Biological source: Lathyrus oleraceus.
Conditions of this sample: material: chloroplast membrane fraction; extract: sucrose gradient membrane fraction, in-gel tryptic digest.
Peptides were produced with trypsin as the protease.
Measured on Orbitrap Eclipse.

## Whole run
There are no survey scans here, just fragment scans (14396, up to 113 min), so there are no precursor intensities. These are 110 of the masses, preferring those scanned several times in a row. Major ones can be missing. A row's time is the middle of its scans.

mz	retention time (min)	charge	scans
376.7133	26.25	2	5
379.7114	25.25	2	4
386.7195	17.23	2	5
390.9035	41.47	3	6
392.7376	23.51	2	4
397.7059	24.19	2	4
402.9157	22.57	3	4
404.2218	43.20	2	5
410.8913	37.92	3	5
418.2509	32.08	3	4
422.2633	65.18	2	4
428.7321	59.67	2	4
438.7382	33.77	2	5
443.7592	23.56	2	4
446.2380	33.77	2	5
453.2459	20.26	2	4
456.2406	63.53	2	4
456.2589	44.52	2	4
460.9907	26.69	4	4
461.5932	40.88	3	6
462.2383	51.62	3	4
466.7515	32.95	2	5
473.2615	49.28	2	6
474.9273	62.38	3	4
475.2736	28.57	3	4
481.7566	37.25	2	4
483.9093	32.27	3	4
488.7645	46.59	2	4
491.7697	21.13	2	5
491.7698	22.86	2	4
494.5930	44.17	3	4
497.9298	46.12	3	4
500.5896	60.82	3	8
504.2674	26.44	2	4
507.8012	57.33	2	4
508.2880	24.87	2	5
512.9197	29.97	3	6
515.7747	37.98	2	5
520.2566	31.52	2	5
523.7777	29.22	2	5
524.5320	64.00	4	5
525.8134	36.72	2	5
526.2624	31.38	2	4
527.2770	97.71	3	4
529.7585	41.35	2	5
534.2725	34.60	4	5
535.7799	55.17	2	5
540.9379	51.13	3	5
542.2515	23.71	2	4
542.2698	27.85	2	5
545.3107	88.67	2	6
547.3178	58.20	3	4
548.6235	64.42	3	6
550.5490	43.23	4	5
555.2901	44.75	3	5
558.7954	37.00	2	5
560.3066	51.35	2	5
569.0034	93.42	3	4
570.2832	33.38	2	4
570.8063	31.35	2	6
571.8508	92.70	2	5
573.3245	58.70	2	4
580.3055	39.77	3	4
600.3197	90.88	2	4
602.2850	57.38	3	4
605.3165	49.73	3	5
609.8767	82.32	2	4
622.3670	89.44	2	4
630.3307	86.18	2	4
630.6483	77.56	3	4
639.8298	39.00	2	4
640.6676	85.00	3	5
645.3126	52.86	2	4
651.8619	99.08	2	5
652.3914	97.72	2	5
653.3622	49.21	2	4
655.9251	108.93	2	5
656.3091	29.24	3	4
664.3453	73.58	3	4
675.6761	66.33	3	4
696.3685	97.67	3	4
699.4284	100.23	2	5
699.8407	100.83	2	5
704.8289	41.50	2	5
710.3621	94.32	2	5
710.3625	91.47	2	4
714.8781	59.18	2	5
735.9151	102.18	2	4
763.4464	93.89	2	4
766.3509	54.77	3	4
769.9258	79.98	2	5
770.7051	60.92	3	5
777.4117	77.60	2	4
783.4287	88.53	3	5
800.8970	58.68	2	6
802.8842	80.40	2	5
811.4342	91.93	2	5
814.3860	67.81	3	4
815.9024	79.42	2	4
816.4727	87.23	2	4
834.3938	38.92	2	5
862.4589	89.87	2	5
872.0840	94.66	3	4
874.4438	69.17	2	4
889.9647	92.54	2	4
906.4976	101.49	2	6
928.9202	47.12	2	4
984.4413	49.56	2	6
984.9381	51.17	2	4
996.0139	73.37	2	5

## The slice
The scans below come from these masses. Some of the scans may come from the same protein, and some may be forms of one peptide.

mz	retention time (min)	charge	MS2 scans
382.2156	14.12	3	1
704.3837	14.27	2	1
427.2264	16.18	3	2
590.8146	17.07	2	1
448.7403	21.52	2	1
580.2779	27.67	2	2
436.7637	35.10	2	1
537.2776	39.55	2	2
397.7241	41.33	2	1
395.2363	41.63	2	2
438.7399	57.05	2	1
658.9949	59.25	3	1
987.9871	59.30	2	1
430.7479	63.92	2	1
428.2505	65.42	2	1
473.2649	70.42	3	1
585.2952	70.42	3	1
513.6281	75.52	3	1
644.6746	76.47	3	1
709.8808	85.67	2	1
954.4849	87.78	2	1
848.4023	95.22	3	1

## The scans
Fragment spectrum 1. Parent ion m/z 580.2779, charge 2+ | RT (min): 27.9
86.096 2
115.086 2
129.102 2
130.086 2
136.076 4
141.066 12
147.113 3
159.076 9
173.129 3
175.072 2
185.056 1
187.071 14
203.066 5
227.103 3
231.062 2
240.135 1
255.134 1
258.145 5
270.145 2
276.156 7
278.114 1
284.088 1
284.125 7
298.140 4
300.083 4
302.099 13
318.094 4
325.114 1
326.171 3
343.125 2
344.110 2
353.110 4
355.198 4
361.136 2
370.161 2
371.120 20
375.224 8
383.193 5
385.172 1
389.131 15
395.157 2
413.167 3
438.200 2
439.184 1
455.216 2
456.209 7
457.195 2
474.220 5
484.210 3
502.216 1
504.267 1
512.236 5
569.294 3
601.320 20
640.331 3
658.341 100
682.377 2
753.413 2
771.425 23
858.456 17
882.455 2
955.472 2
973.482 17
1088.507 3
Matched peaks: y1 +K at 147.113; y2 +E at 276.156; y3 +V at 375.224; y4 +E at 504.267; y5 +P at 601.320; y6 +G at 658.341; y7 +I at 771.425; y8 +S at 858.456; y9 +D at 973.482; y10 +D at 1088.507; b2 +AD at 187.071; b3 +D at 302.099; b4 +S at 389.131; b5 +I at 502.216; y1-H2O at 129.102; y1-NH3 at 130.086; y2-H2O at 258.145; y6-H2O at 640.331; y7-H2O at 753.413; y9-H2O at 955.472; b3-H2O at 284.088; b4-H2O at 371.120; a2 at 159.076; a4 at 361.136; a5 at 474.220; internal DS-CO at 175.072; internal DS-H2O at 185.056; internal DS at 203.066; internal PE at 227.103; internal DD at 231.062; internal GPE at 284.125; internal DDS-H2O at 300.083; internal DDS at 318.094; internal PEV at 326.171; internal SIGP at 355.198; internal GPEV at 383.193; internal PEVE at 455.216; imm(L/I) at 86.096
Candidates, best first:
#1 ADDSIGPEVEK (confidence 99%)

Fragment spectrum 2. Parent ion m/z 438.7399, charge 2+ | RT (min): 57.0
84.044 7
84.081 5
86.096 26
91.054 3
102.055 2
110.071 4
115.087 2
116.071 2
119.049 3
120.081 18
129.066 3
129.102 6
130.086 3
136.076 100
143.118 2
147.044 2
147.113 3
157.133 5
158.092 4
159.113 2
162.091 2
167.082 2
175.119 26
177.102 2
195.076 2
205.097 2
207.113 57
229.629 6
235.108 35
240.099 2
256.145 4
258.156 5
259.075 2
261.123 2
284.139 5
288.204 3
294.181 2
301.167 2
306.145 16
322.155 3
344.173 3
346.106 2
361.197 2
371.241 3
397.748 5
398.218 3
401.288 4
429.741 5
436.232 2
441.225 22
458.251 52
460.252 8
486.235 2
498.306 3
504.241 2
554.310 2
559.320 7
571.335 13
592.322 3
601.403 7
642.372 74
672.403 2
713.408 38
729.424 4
Matched peaks: y1 +R at 175.119; y2 +W at 361.197; y3 +P at 458.251; y4 +L at 571.335; y5 +A at 642.372; y6 +A at 713.408; b2 +YA at 235.108; b3 +A at 306.145; y1-NH3 at 158.092; y2-NH3 at 344.173; y3-NH3 at 441.225; y4-NH3 at 554.310; a2 at 207.113; internal PW-CO at 256.145; internal PW at 284.139; imm(L/I) at 86.096; imm(Y) at 136.076
Candidates, best first:
#1 YAALPWR (confidence 99%)

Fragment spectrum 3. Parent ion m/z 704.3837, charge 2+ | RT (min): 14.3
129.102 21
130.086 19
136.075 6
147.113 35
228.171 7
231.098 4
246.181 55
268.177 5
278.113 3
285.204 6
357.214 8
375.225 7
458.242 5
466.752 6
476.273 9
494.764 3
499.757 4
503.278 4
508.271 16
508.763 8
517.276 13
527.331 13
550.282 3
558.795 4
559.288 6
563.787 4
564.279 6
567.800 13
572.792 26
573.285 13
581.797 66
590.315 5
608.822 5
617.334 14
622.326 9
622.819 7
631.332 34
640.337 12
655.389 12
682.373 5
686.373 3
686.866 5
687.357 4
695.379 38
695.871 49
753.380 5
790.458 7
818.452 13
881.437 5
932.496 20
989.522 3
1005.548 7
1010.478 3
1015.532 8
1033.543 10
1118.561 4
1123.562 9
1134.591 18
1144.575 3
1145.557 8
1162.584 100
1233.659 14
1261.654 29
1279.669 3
Matched peaks: y1 +K at 147.113; y2 +V at 246.181; y3 +E at 375.225; y4 +T at 476.273; y5 +N at 590.315; y6 +Y at 753.380; y7 +Q at 881.437; y8 +E at 1010.478; y9 +I at 1123.562; y10 +R at 1279.669; y10 2+ at 640.337; b2 +KR at 285.204; b4 +IE at 527.331; b5 +Q at 655.389; b6 +Y at 818.452; b7 +N at 932.496; b7 2+ at 466.752; b8 +T at 1033.543; b8 2+ at 517.276; b9 +E at 1162.584; b9 2+ at 581.797; b10 +V at 1261.654; b10 2+ at 631.332; y1-H2O at 129.102; y1-NH3 at 130.086; y2-H2O at 228.171; y3-H2O at 357.214; y5-NH3 at 573.285; b2-NH3 at 268.177; b7-NH3 2+ at 458.242; b8-H2O at 1015.532; b8-H2O 2+ at 508.271; b8-NH3 2+ at 508.763; b9-H2O at 1144.575; b9-NH3 at 1145.557; b9-H2O 2+ at 572.792; b10-H2O 2+ at 622.326; b10-NH3 2+ at 622.819; a6 at 790.458; a8 at 1005.548; a9 at 1134.591; a10 at 1233.659; precursor-H2O 2+ at 695.379; precursor-NH3 2+ at 695.871; internal TE at 231.098; internal YN at 278.113; imm(Y) at 136.075
Candidates, best first:
#1 KRIEQYNTEVK (confidence 99%)

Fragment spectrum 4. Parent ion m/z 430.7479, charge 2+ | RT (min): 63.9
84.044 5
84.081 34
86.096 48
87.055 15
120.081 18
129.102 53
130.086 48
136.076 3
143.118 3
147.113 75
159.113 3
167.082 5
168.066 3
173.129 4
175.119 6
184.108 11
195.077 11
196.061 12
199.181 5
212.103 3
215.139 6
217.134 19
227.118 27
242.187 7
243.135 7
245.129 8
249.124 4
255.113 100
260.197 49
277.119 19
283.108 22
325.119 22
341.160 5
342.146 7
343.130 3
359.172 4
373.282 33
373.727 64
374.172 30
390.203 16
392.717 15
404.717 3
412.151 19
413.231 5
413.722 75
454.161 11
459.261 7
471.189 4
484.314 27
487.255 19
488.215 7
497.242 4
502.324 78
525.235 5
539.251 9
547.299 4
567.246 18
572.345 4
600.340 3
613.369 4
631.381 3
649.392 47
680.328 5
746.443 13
Matched peaks: y1 +K at 147.113; y2 +L at 260.197; y3 +I at 373.282; y4 +E at 502.324; y5 +F at 649.392; y6 +P at 746.443; y6 2+ at 373.727; b2 +NP at 212.103; b3 +F at 359.172; b4 +E at 488.215; y1-H2O at 129.102; y1-NH3 at 130.086; y2-H2O at 242.187; y4-H2O at 484.314; y5-H2O at 631.381; b2-NH3 at 195.077; b3-H2O at 341.160; b3-NH3 at 342.146; b4-NH3 at 471.189; a1 at 87.055; a2 at 184.108; internal EI-CO at 215.139; internal PF-CO at 217.134; internal EI at 243.135; internal PF at 245.129; internal FE-CO at 249.124; internal FE at 277.119; internal PFE at 374.172; internal FEI at 390.203; internal PFEI at 487.255; internal PFEIL at 600.340; imm(E-H2O) at 84.044; imm(K-NH3) at 84.081; imm(L/I) at 86.096; imm(F) at 120.081
Candidates, best first:
#1 NPFEILK (confidence 99%)

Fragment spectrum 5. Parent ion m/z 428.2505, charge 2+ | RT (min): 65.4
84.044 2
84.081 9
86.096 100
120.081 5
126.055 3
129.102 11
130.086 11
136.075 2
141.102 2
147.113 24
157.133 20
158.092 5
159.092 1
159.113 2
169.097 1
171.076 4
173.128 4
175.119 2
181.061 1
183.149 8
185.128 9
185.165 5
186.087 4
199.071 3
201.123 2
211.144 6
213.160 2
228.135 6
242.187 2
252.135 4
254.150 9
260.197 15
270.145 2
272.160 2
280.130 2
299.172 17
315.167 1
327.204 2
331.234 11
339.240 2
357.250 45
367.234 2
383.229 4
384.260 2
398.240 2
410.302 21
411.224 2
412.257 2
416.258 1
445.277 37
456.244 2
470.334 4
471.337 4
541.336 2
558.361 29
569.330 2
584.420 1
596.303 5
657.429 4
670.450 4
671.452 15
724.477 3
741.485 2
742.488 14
Matched peaks: y1 +K at 147.113; y2 +L at 260.197; y3 +A at 331.234; y4 +N at 445.277; y5 +I at 558.361; y6 +V at 657.429; b2 +[-17.0265]-QS at 199.071; b4 +VI at 411.224; b6 +NA at 596.303; y1-H2O at 129.102; y1-NH3 at 130.086; y2-H2O at 242.187; y5-NH3 at 541.336; b2-H2O at 181.061; b3-H2O at 280.130; a1 at 84.044; a2 at 171.076; a3 at 270.145; a4 at 383.229; internal NA-CO at 158.092; internal VI-CO at 185.165; internal NA at 186.087; internal VI at 213.160; internal IN at 228.135; internal INA at 299.172; internal VIN at 327.204; internal VINA at 398.240; internal INAL at 412.257; imm(K-NH3) at 84.081; imm(L/I) at 86.096
Candidates, best first:
#1 [-17.0265]-QSVINALK (confidence 99%)
Likely interfering peptide: IASLIPIK/2 at m/z 427.79, with b2 at 185.128; b3 at 272.160; y3 at 357.250; y4 at 470.334; y6 at 670.450; y7 at 741.485

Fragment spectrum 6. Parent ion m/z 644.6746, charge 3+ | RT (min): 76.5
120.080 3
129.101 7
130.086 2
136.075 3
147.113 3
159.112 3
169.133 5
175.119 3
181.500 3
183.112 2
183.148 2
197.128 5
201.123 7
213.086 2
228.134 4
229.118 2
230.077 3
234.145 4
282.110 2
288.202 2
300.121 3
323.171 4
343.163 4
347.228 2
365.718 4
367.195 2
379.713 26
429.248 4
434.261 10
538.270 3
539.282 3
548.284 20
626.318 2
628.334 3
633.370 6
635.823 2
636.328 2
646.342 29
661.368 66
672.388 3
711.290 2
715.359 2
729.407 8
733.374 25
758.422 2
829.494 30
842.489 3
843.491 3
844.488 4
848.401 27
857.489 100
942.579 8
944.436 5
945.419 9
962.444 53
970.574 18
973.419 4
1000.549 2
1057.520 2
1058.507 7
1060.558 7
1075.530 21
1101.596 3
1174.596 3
Matched peaks: y1 +K at 147.113; y2 +S at 234.145; y3 +L at 347.228; y4 +S at 434.261; y6 +PD at 646.342; y7 +S at 733.374; y8 +D at 848.401; y9 +N at 962.444; y10 +I at 1075.530; y10 2+ at 538.270; y11 +V at 1174.596; y12 2+ +P at 636.328; b4 at 548.284; b5 +I at 661.368; b6 +P at 758.422; b6 2+ at 379.713; b7 +V at 857.489; b7 2+ at 429.248; b8 +I at 970.574; y1-H2O at 129.101; y1-NH3 at 130.086; y6-H2O at 628.334; y7-H2O at 715.359; y9-H2O at 944.436; y9-NH3 at 945.419; y10-H2O at 1057.520; y10-NH3 at 1058.507; a5 at 633.370; a7 at 829.494; a8 at 942.579; internal PV-CO at 169.133; internal SL-H2O at 183.112; internal PV at 197.128; internal SL at 201.123; internal PD at 213.086; internal IN at 228.134; internal VE at 229.118; internal ND at 230.077; internal DSP-H2O at 282.110; internal DSP at 300.121; internal IND at 343.163; internal PVIND at 539.282; internal PVINDS at 626.318; imm(Y) at 136.075
Candidates, best first:
#1 YRVEIPVINDSPDSLSK (confidence 99%)

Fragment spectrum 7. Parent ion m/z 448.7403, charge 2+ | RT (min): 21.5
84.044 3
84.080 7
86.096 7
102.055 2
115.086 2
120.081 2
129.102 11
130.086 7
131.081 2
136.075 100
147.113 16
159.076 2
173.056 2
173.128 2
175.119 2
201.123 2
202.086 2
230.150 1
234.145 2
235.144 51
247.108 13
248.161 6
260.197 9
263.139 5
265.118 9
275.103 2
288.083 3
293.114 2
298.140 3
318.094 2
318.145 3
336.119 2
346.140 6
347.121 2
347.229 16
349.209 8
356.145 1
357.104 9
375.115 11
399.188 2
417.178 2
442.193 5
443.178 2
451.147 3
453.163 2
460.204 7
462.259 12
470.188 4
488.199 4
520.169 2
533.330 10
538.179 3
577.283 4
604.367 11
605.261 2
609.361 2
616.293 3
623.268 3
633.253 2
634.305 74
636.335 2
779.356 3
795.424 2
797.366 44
Matched peaks: y1 +K at 147.113; y2 +S at 234.145; y3 +I at 347.229; y5 +YV at 609.361; y7 +GE at 795.424; b2 +TG at 159.076; y1-H2O at 129.102; y1-NH3 at 130.086; a2 at 131.081; imm(E-H2O) at 84.044; imm(K-NH3) at 84.080; imm(L/I) at 86.096; imm(E) at 102.055; imm(Y) at 136.075
Candidates, best first:
#1 TGEYVISK (confidence 90%)
#2 EYAALTTK (confidence 5%)
Another sequence also explains some of the peaks.
Likely interfering peptide: VYGDDSLK/2 at m/z 448.72, with y2 at 260.197; b2 at 263.139; y4 at 462.259; y5 at 577.283; y6 at 634.305; y7 at 797.366

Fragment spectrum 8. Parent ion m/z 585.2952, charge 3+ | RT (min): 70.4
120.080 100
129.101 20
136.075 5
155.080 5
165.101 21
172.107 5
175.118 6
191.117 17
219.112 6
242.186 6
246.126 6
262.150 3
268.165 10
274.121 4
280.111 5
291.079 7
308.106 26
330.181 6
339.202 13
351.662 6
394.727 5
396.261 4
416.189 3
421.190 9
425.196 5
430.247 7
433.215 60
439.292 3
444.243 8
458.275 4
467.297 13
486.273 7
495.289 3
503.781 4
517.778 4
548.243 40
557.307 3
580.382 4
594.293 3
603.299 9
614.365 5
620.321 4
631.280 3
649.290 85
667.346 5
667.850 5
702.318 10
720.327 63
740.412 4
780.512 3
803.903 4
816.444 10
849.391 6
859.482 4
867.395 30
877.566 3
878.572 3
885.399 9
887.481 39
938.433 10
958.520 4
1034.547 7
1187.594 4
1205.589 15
Matched peaks: y1 +R at 175.118; y2 +S at 262.150; y4 +GN at 433.215; y5 +D at 548.243; y6 +T at 649.290; y7 +A at 720.327; y8 +F at 867.395; y9 +A at 938.433; y12 +PGL at 1205.589; y12 2+ at 603.299; y13 2+ +K at 667.346; y15 2+ +C[+57.0215]L at 803.903; b2 +FC[+57.0215] at 308.106; b3 +L at 421.190; b7 at 816.444; b8 +A at 887.481; b8 2+ at 444.243; b9 +F at 1034.547; b9 2+ at 517.778; y4-NH3 at 416.189; y6-H2O at 631.280; y7-H2O at 702.318; y7-H2O 2+ at 351.662; y8-H2O at 849.391; y8-H2O 2+ at 425.196; y12-H2O 2+ at 594.293; a2 at 280.111; a8 at 859.482; internal PG at 155.080; internal AF-CO at 191.117; internal AF at 219.112; internal LK at 242.186; internal C[+57.0215]L-CO at 246.126; internal PGL at 268.165; internal C[+57.0215]L at 274.121; internal PGLA at 339.202; internal LKPG at 396.261; internal PGLAF at 486.273; internal PGLAFA at 557.307; imm(F) at 120.080; y13 2+ isotope at 667.850
Candidates, best first:
#1 FC[+57.0215]LKPGLAFATDGNSR (confidence 99%)

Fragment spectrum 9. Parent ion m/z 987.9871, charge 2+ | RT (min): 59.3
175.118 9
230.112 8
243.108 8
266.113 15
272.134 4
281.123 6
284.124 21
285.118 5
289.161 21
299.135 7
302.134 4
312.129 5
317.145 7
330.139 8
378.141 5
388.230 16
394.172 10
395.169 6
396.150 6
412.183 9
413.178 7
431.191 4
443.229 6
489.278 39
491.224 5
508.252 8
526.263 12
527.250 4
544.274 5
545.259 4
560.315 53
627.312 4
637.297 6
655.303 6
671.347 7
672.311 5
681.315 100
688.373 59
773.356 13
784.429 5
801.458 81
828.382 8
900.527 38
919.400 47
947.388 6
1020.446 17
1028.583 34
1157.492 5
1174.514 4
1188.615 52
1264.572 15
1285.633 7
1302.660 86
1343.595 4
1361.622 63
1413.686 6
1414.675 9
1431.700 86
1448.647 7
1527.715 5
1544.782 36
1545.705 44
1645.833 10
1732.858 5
Matched peaks: y1 +R at 175.118; y2 +N at 289.161; y3 +V at 388.230; y4 +T at 489.278; y5 +A at 560.315; y6 +Q at 688.373; y7 +L at 801.458; y8 +V at 900.527; y9 +Q at 1028.583; y10 +C[+57.0215] at 1188.615; y11 +N at 1302.660; y12 +E at 1431.700; y13 +L at 1544.782; y14 +T at 1645.833; y15 +S at 1732.858; b3 +GGQ at 243.108; b4 +S at 330.139; b5 +T at 431.191; b6 +L at 544.274; b9 +ENC[+57.0215] at 947.388; b11 +QV at 1174.514; y2-NH3 at 272.134; y6-NH3 at 671.347; y7-NH3 at 784.429; y11-NH3 at 1285.633; y12-H2O at 1413.686; y12-NH3 at 1414.675; b4-H2O at 312.129; b5-H2O at 413.178; b6-H2O at 526.263; b6-NH3 at 527.250; b7-H2O at 655.303; b11-NH3 at 1157.492; internal QST-H2O at 299.135; internal QST at 317.145
Candidates, best first:
#1 GGQSTLENC[+57.0215]QVLQATVNR (confidence 99%)

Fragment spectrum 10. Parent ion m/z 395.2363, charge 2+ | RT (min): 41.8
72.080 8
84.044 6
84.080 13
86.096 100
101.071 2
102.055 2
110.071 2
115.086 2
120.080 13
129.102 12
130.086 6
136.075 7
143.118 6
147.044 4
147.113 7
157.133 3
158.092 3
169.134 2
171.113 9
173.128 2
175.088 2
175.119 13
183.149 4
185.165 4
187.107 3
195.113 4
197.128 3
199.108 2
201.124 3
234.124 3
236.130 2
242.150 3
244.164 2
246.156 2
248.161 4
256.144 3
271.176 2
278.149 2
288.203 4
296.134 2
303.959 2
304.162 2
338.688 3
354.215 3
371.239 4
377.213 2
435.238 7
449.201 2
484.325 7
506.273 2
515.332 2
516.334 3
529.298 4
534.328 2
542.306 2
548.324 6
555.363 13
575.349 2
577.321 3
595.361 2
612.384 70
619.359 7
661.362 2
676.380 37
Matched peaks: y1 +R at 175.119; y2 +L at 288.203; y3 +M[+15.9949] at 435.238; y4 +L at 548.324; y5 +A at 619.359; y6 +G at 676.380; b2 +IG at 171.113; b3 +A at 242.150; y1-NH3 at 158.092; y2-NH3 at 271.176; y3-CH4SO at 371.239; y4-CH4SO at 484.325; y5-CH4SO at 555.363; y6-CH4SO at 612.384; a2 at 143.118; imm(L/I) at 86.096
Candidates, best first:
#1 IGALM[+15.9949]LR (confidence 99%)

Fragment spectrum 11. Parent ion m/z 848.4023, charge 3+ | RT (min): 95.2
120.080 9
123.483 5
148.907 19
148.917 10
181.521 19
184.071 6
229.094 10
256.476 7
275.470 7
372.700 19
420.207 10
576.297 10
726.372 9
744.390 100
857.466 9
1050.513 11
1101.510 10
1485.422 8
Matched peaks: y4 at 420.207; y6 +GV at 576.297; y8 +PA at 744.390; y8 2+ at 372.700; y9 +I at 857.466; b2 +NN at 229.094; b10 at 1050.513; y8-H2O at 726.372; imm(F) at 120.080
Candidates, best first:
#1 NNAGFPHNVVFDEDEIPAGVDASK via the M+1 peak (confidence 90%)

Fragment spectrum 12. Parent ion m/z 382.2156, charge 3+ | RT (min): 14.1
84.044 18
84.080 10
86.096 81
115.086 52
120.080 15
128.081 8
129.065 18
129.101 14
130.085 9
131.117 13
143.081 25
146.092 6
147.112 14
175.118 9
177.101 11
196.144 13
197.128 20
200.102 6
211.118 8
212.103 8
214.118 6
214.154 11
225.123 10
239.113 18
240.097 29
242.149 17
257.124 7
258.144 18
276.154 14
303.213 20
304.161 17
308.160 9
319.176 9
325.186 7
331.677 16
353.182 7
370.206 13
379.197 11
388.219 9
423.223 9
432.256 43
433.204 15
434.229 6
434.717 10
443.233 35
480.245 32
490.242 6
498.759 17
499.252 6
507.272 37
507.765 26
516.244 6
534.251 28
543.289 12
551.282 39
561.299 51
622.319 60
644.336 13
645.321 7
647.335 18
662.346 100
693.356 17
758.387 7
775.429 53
Matched peaks: y1 +K at 147.112; y2 +R at 303.213; y3 +E at 432.256; y4 +E at 561.299; y5 +T at 662.346; y5 2+ at 331.677; y6 +L at 775.429; y6 2+ at 388.219; b2 +IQ at 242.149; b3 +Q at 370.206; y1-H2O at 129.101; y1-NH3 at 130.085; y4-H2O at 543.289; y5-H2O at 644.336; y5-NH3 at 645.321; y8-H2O 2+ at 507.272; y8-NH3 2+ at 507.765; b2-NH3 at 225.123; b3-NH3 at 353.182; a2 at 214.154; internal QQ at 257.124; internal TEER at 516.244; imm(E-H2O) at 84.044; imm(K-NH3) at 84.080; imm(L/I) at 86.096
Candidates, best first:
#1 IQQLTEERK (confidence 99%)

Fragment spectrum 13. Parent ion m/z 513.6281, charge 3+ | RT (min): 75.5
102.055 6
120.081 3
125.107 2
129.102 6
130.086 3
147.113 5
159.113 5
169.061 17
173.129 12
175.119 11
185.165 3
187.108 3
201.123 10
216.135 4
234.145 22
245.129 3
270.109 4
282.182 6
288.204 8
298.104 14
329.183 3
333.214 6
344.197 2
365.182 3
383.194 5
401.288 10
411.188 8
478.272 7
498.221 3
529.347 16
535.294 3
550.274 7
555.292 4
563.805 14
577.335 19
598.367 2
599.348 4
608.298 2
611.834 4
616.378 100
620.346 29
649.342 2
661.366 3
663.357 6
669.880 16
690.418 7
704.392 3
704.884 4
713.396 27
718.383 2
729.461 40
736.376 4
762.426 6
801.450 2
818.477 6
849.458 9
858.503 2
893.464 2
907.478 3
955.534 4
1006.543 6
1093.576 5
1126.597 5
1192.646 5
Matched peaks: y1 +K at 147.113; y2 +S at 234.145; y3 +V at 333.214; y5 +PF at 577.335; y6 +L at 690.418; y7 +Q at 818.477; y8 +H at 955.534; y8 2+ at 478.272; y9 2+ +N at 535.294; y10 +G at 1126.597; y10 2+ at 563.805; y11 2+ +L at 620.346; y12 2+ +V at 669.880; y13 2+ +S at 713.396; b2 +LS at 201.123; b8 at 849.458; y1-H2O at 129.102; y1-NH3 at 130.086; y2-H2O at 216.135; y7-NH3 at 801.450; y10-NH3 2+ at 555.292; y11-NH3 2+ at 611.834; y12-NH3 2+ at 661.366; y13-H2O 2+ at 704.392; y13-NH3 2+ at 704.884; b3-H2O at 282.182; a2 at 173.129; internal SV-CO at 159.113; internal SV at 187.108; internal PF at 245.129; internal PFV at 344.197; imm(F) at 120.081
Candidates, best first:
#1 LSVLGNHQLPFVSK (confidence 99%)

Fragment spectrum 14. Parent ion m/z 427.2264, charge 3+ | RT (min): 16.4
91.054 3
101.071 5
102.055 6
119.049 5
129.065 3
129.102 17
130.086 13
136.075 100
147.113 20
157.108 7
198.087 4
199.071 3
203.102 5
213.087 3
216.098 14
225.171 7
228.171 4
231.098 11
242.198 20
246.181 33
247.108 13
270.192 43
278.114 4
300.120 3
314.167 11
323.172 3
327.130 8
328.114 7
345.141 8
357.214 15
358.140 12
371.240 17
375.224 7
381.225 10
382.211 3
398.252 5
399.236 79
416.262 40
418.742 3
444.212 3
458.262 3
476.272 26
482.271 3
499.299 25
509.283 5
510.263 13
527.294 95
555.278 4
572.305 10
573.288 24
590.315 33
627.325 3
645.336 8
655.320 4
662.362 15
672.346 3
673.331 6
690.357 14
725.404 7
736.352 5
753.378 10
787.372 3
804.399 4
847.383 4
Against scan 3, the neutral mass is about 128.10 Da lighter. The peaks in common include that scan's y1, y2, y3, y4, y5 and y6. Moved by the same mass: scan 3's b4 to 399.236 (b3 here), b5 to 527.294 (b4 here), b6 to 690.357 (b5 here), b7 to 804.399 (b6 here).
Matched peaks: y1 +K at 147.113; y2 +V at 246.181; y3 +E at 375.224; y4 +T at 476.272; y5 +N at 590.315; y6 +Y at 753.378; b2 +RI at 270.192; b3 +E at 399.236; b4 +Q at 527.294; b5 +Y at 690.357; b6 +N at 804.399; y1-H2O at 129.102; y1-NH3 at 130.086; y2-H2O at 228.171; y3-H2O at 357.214; y4-H2O at 458.262; y5-H2O at 572.305; y5-NH3 at 573.288; y6-NH3 at 736.352; b3-H2O at 381.225; b3-NH3 at 382.211; b4-H2O at 509.283; b4-NH3 at 510.263; b5-H2O at 672.346; b5-NH3 at 673.331; b6-NH3 at 787.372; a2 at 242.198; a3 at 371.240; a4 at 499.299; a5 at 662.362; internal NT-H2O at 198.087; internal TE-CO at 203.102; internal TE-H2O at 213.087; internal NT at 216.098; internal TE at 231.098; internal YN at 278.114; internal NTE-H2O at 327.130; internal NTE at 345.141; internal NTEV at 444.212; imm(Q) at 101.071; imm(E) at 102.055; imm(Y) at 136.075
Candidates, best first:
#1 RIEQYNTEVK (confidence 99%)

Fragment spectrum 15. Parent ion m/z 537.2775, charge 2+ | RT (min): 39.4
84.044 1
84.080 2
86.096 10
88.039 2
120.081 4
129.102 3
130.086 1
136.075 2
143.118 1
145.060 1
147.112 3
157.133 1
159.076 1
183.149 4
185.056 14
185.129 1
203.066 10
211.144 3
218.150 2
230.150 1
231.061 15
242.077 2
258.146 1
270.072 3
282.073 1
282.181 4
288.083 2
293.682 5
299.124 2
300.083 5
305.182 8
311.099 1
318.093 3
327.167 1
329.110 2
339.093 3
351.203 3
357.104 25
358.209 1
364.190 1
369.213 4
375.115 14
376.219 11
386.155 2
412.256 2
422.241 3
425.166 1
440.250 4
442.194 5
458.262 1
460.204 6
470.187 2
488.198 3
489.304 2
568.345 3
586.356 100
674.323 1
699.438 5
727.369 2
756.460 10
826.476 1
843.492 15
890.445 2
Matched peaks: y1 +K at 147.112; y2 +A at 218.150; y3 +S at 305.182; y4 +A at 376.219; y5 +I at 489.304; y6 +P at 586.356; y6 2+ at 293.682; y7 +I at 699.438; y8 +G at 756.460; y9 +S at 843.492; b2 +DD at 231.061; b3 +S at 318.093; b4 +G at 375.115; b5 +I at 488.198; y1-H2O at 129.102; y1-NH3 at 130.086; y4-H2O at 358.209; y6-H2O at 568.345; b3-H2O at 300.083; b4-H2O at 357.104; b5-H2O at 470.187; a1 at 88.039; a2 at 203.066; a5 at 460.204; internal SG at 145.060; internal IA-CO at 157.133; internal AS at 159.076; internal IP-CO at 183.149; internal IA at 185.129; internal IP at 211.144; internal SGI at 258.146; internal PIA at 282.181; internal PIAS at 369.213; internal PIASA at 440.250; imm(K-NH3) at 84.080; imm(L/I) at 86.096
Candidates, best first:
#1 DDSGIPIASAK (confidence 99%)

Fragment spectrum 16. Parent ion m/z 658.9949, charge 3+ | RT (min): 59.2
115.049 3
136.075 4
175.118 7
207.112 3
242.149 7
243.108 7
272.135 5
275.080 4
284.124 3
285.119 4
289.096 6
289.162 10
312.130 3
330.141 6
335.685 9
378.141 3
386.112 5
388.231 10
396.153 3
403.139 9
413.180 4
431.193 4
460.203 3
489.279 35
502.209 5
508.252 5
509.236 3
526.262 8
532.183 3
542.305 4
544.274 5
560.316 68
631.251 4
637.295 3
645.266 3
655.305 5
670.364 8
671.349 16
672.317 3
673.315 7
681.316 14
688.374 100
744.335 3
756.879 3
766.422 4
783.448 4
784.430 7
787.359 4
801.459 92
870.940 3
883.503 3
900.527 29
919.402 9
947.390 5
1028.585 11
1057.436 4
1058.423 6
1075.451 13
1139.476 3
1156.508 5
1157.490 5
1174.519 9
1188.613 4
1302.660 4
Same neutral mass as scan 9, in a different charge state and at about the same time. The peaks in common include scan 9's y4, y5, y6, y7, y8, y9, y10 and y11.
Matched peaks: y1 +R at 175.118; y2 +N at 289.162; y3 +V at 388.231; y4 +T at 489.279; y5 +A at 560.316; y6 +Q at 688.374; y7 +L at 801.459; y8 +V at 900.527; y9 +Q at 1028.585; y10 +C[+57.0215] at 1188.613; y11 +N at 1302.660; b2 +GG at 115.049; b3 +Q at 243.108; b4 +S at 330.141; b5 +T at 431.193; b6 +L at 544.274; b7 +E at 673.315; b8 +N at 787.359; b9 +C[+57.0215] at 947.390; b10 +Q at 1075.451; b11 +V at 1174.519; y2-NH3 at 272.135; y5-H2O at 542.305; y6-H2O at 670.364; y6-NH3 at 671.349; y6-H2O 2+ at 335.685; y7-H2O at 783.448; y7-NH3 at 784.430; y8-NH3 at 883.503; b4-H2O at 312.130; b5-H2O at 413.180; b6-H2O at 526.262; b7-H2O at 655.305; b10-H2O at 1057.436; b10-NH3 at 1058.423; b11-H2O at 1156.508; b11-NH3 at 1157.490; internal LQ at 242.149; internal NC[+57.0215] at 275.080; internal C[+57.0215]Q at 289.096; internal NC[+57.0215]Q at 403.139; internal NC[+57.0215]QV at 502.209; internal ENC[+57.0215]Q at 532.183
Candidates, best first:
#1 GGQSTLENC[+57.0215]QVLQATVNR (confidence 99%)

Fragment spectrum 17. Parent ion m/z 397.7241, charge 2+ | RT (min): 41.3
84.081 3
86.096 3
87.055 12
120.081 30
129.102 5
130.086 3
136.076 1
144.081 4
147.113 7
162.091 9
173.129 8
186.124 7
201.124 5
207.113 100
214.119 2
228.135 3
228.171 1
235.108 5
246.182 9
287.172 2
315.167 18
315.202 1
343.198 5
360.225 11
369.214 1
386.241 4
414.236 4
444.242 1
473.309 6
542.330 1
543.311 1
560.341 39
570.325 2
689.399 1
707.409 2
Matched peaks: y1 +K at 147.113; y2 +V at 246.182; y3 +N at 360.225; y4 +L at 473.309; y5 +S at 560.341; y6 +F at 707.409; b2 +SF at 235.108; y1-H2O at 129.102; y1-NH3 at 130.086; y2-H2O at 228.171; y3-NH3 at 343.198; y5-H2O at 542.330; y5-NH3 at 543.311; y6-H2O at 689.399; a2 at 207.113; internal SL-CO at 173.129; internal NV-CO at 186.124; internal SL at 201.124; internal NV at 214.119; internal LN at 228.135; internal SLN at 315.167; internal SLNV at 414.236; imm(K-NH3) at 84.081; imm(L/I) at 86.096; imm(N) at 87.055; imm(F) at 120.081
Candidates, best first:
#1 SFSLNVK (confidence 99%)

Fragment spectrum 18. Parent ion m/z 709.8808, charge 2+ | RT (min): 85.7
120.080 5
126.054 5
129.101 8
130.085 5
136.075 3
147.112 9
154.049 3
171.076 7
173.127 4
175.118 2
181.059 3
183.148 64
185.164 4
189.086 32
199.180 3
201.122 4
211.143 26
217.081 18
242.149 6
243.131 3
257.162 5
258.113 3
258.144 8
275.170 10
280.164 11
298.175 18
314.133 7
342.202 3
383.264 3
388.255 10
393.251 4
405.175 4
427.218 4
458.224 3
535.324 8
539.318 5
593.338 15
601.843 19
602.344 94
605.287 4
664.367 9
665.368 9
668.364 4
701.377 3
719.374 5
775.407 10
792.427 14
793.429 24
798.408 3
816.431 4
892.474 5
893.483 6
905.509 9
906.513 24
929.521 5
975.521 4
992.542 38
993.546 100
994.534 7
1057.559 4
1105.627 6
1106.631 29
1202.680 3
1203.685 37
Matched peaks: y1 +K at 147.112; y2 +Q at 275.170; y3 +L at 388.255; y4 +F at 535.324; y5 +E at 664.367; y6 +Q at 792.427; y7 +I at 905.509; y8 +S at 992.542; y9 +L at 1105.627; y10 +P at 1202.680; y10 2+ at 601.843; b2 +SQ[+0.9840] at 217.081; b3 +P at 314.133; b4 +L at 427.218; y1-H2O at 129.101; y1-NH3 at 130.085; y2-H2O at 257.162; y2-NH3 at 258.144; y8-NH3 at 975.521; a2 at 189.086; internal PLS-H2O at 280.164; internal PLS at 298.175; internal QEF at 405.175; internal SIQE at 458.224; internal PLSIQ at 539.318; internal PLSIQE at 668.364; imm(F) at 120.080
Candidates, best first:
#1 SQ[+0.9840]PLSIQEFLQK (confidence 99%)

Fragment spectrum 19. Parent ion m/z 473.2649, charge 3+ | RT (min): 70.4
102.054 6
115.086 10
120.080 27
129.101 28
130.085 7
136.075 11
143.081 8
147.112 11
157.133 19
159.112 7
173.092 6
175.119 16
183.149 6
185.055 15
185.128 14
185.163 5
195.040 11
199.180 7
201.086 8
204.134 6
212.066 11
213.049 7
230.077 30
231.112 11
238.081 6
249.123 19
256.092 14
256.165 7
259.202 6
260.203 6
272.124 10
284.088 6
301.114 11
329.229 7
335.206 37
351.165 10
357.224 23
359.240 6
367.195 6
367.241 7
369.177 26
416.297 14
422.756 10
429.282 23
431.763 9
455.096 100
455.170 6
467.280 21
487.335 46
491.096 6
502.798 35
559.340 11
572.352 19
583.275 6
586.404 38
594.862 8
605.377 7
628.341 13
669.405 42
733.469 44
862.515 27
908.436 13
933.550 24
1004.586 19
Matched peaks: y1 +K at 147.112; y3 +IR at 416.297; y4 +A at 487.335; y5 +V at 586.404; y6 +F at 733.469; y6 2+ at 367.241; y7 +E at 862.515; y7 2+ at 431.763; y8 +A at 933.550; y8 2+ at 467.280; y9 +A at 1004.586; y9 2+ at 502.798; y10 2+ +L at 559.340; y11 2+ +A at 594.862; b2 +DN at 230.077; b3 +A at 301.114; y1-H2O at 129.101; y1-NH3 at 130.085; y7-H2O 2+ at 422.756; b2-H2O at 212.066; b2-NH3 at 213.049; b3-NH3 at 284.088; internal AA-CO at 115.086; internal AA at 143.081; internal AL-CO at 157.133; internal AE-CO at 173.092; internal AL at 185.128; internal AE at 201.086; internal ALA at 256.165; internal AAE at 272.124; imm(E) at 102.054; imm(F) at 120.080
Candidates, best first:
#1 DNALAAEFVAIRK (confidence 99%)

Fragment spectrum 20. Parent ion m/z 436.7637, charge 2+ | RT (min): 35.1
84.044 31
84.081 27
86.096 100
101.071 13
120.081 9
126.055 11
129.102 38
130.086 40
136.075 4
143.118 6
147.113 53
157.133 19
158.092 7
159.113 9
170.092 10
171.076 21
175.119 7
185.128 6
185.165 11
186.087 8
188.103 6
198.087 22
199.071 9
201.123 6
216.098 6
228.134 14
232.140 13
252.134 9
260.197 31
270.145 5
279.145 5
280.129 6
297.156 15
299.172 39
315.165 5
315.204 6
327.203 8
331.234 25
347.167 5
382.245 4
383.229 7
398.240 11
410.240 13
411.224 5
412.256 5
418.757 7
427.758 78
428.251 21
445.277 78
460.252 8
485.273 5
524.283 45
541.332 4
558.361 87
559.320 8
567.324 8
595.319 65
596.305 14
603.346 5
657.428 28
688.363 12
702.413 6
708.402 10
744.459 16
Relative to scan 5, the neutral mass is about 17.03 Da heavier. Shared peaks include scan 5's y1, y2, y3, y4, y5 and y6. Shifted by that mass: that scan's b2 to 216.098, b4 to 428.251.
Matched peaks: y1 +K at 147.113; y2 +L at 260.197; y3 +A at 331.234; y4 +N at 445.277; y5 +I at 558.361; y6 +V at 657.428; y7 +S at 744.459; b2 +QS at 216.098; b3 +V at 315.165; b4 +I at 428.251; y1-H2O at 129.102; y1-NH3 at 130.086; y5-NH3 at 541.332; b2-H2O at 198.087; b2-NH3 at 199.071; b3-H2O at 297.156; b4-H2O at 410.240; b4-NH3 at 411.224; b5-H2O at 524.283; b6-H2O at 595.319; b6-NH3 at 596.305; b7-H2O at 708.402; a1 at 101.071; a2 at 188.103; precursor-H2O 2+ at 427.758; internal AL-CO at 157.133; internal NA-CO at 158.092; internal AL at 185.128; internal NA at 186.087; internal IN at 228.134; internal INA at 299.172; internal VIN at 327.203; internal VINA at 398.240; internal INAL at 412.256; imm(Q-NH3) at 84.044; imm(K-NH3) at 84.081; imm(L/I) at 86.096
Candidates, best first:
#1 QSVINALK (confidence 99%)

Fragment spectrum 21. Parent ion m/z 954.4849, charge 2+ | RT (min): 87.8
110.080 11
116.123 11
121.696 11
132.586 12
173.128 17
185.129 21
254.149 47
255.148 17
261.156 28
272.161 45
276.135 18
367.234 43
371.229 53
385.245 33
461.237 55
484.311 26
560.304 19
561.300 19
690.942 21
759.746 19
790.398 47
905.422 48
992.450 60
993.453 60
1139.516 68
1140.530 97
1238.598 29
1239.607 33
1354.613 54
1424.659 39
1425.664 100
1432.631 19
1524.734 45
Matched peaks: y2 +NK at 261.156; y4 +AE at 461.237; y5 +V at 560.304; y7 +TE at 790.398; y8 +N[+0.9840] at 905.422; y9 +S at 992.450; y10 +F at 1139.516; y11 +V at 1238.598; y13 +AD at 1424.659; b2 +IA at 185.129; b3 +S at 272.161; b4 +L at 385.245; b5 +V at 484.311; b3-H2O at 254.149; b4-H2O at 367.234; internal ASLV at 371.229; y9 isotope at 993.453; y11 isotope at 1239.607
Candidates, best first:
#1 IASLVADVFSN[+0.9840]TEVAENK (confidence 99%)

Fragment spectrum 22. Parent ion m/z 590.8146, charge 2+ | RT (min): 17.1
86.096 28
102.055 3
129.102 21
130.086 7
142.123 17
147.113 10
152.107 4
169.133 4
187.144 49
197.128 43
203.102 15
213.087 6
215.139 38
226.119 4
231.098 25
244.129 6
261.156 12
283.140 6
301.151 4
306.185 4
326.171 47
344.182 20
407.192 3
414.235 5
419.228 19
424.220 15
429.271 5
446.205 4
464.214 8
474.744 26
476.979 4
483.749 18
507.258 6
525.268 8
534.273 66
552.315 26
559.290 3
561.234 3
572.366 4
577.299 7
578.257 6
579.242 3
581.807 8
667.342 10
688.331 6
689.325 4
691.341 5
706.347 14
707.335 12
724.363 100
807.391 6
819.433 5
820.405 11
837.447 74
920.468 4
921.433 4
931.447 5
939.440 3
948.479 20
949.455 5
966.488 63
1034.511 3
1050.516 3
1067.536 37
Matched peaks: y1 +K at 147.113; y2 +N at 261.156; y3 +Y at 424.220; y4 +K at 552.315; y5 +D at 667.342; y6 +G at 724.363; y7 +I at 837.447; y7 2+ at 419.228; y8 +E at 966.488; y8 2+ at 483.749; y9 +T at 1067.536; y9 2+ at 534.273; b2 +IT at 215.139; b3 +E at 344.182; b8 at 920.468; b9 +N at 1034.511; y1-H2O at 129.102; y1-NH3 at 130.086; y2-NH3 at 244.129; y3-NH3 at 407.192; y6-H2O at 706.347; y6-NH3 at 707.335; y7-H2O at 819.433; y8-H2O at 948.479; y8-NH3 at 949.455; y8-H2O 2+ at 474.744; y9-NH3 at 1050.516; y9-H2O 2+ at 525.268; b2-H2O at 197.128; b3-H2O at 326.171; a2 at 187.144; precursor-H2O 2+ at 581.807; internal TE-CO at 203.102; internal TE-H2O at 213.087; internal TE at 231.098; internal GDK at 301.151; internal IGDK at 414.235; internal GDKY at 464.214; imm(L/I) at 86.096; imm(E) at 102.055
Candidates, best first:
#1 ITEIGDKYNK (confidence 99%)

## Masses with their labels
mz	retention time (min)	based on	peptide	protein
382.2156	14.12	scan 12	IQQLTEERK	Uncharacterized protein (A0A9D5AYX4)
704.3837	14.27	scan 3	KRIEQYNTEVK	atpA
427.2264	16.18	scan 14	RIEQYNTEVK	atpA
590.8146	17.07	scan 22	ITEIGDKYNK	NADP-dependent oxidoreductase domain-containing protein (A0A9D4X078)
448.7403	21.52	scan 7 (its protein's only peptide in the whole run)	TGEYVISK	NADH:ubiquinone oxidoreductase-like 20kDa subunit domain-containing protein (A0A9D4WJT7) (rests on one peptide)
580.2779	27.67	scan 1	ADDSIGPEVEK	Phosphoglycerate kinase (A0A9D5B9J8)
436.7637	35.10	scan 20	QSVINALK	NADP-dependent oxidoreductase domain-containing protein (A0A9D4X078)
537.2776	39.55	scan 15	DDSGIPIASAK	Carotene epsilon-monooxygenase, chloroplastic (A0A9D5A5C6)
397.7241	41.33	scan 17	SFSLNVK	HNH nuclease domain-containing protein (A0A9D5ALM9)
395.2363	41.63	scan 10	IGALM[+15.9949]LR	Uncharacterized protein (A0A9D5AC14)
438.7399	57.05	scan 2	YAALPWR	NADP-dependent oxidoreductase domain-containing protein (A0A9D4X078)
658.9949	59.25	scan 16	GGQSTLENC[+57.0215]QVLQATVNR	HNH nuclease domain-containing protein (A0A9D5ALM9)
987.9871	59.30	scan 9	GGQSTLENC[+57.0215]QVLQATVNR	HNH nuclease domain-containing protein (A0A9D5ALM9)
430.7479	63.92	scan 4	NPFEILK	Uncharacterized protein (A0A9D5AC14)
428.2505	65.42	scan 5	[-17.0265]-QSVINALK	NADP-dependent oxidoreductase domain-containing protein (A0A9D4X078)
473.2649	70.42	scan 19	DNALAAEFVAIRK	Uncharacterized protein (A0A9D5AC14)
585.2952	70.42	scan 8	FC[+57.0215]LKPGLAFATDGNSR	Uncharacterized protein (A0A9D5AC14)
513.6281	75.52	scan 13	LSVLGNHQLPFVSK	Uncharacterized protein (A0A9D5AC14)
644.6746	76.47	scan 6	YRVEIPVINDSPDSLSK	DUF1995 domain-containing protein (A0A9D4X4Q5)
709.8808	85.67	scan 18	SQ[+0.9840]PLSIQEFLQK	NAD(P)-binding domain-containing protein (A0A9D4ZZT6)
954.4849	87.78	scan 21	IASLVADVFSN[+0.9840]TEVAENK	NAD(P)-binding domain-containing protein (A0A9D4ZZT6)
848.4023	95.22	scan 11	NNAGFPHNVVFDEDEIPAGVDASK via the M+1 peak	PETE

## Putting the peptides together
- Scans 2, 5, 20 and 22: 3 peptides of NADP-dependent oxidoreductase domain-containing protein (KIW84_055380, A0A9D4X078). These scans cover residues 161-167, 171-178 and 319-328 of its 393 residues.
- Scans 3 and 14: 2 peptides of ATP synthase subunit alpha, chloroplastic (atpA, P08215). These scans cover residues 15-25 of its 501 residues.
- Scans 4, 8, 10, 13 and 19: 5 peptides of Uncharacterized protein (KIW84_050406, A0A9D5AC14). These scans cover residues 27-33, 121-133, 257-270 and 382-404 of its 409 residues.
- Scans 9, 16 and 17: 2 peptides of HNH nuclease domain-containing protein (KIW84_041654, A0A9D5ALM9). These scans cover residues 75-81 and 132-149 of its 199 residues.
- Scans 18 and 21: 2 peptides of NAD(P)-binding domain-containing protein (KIW84_075688, A0A9D4ZZT6). These scans cover residues 254-265 and 312-329 of its 503 residues.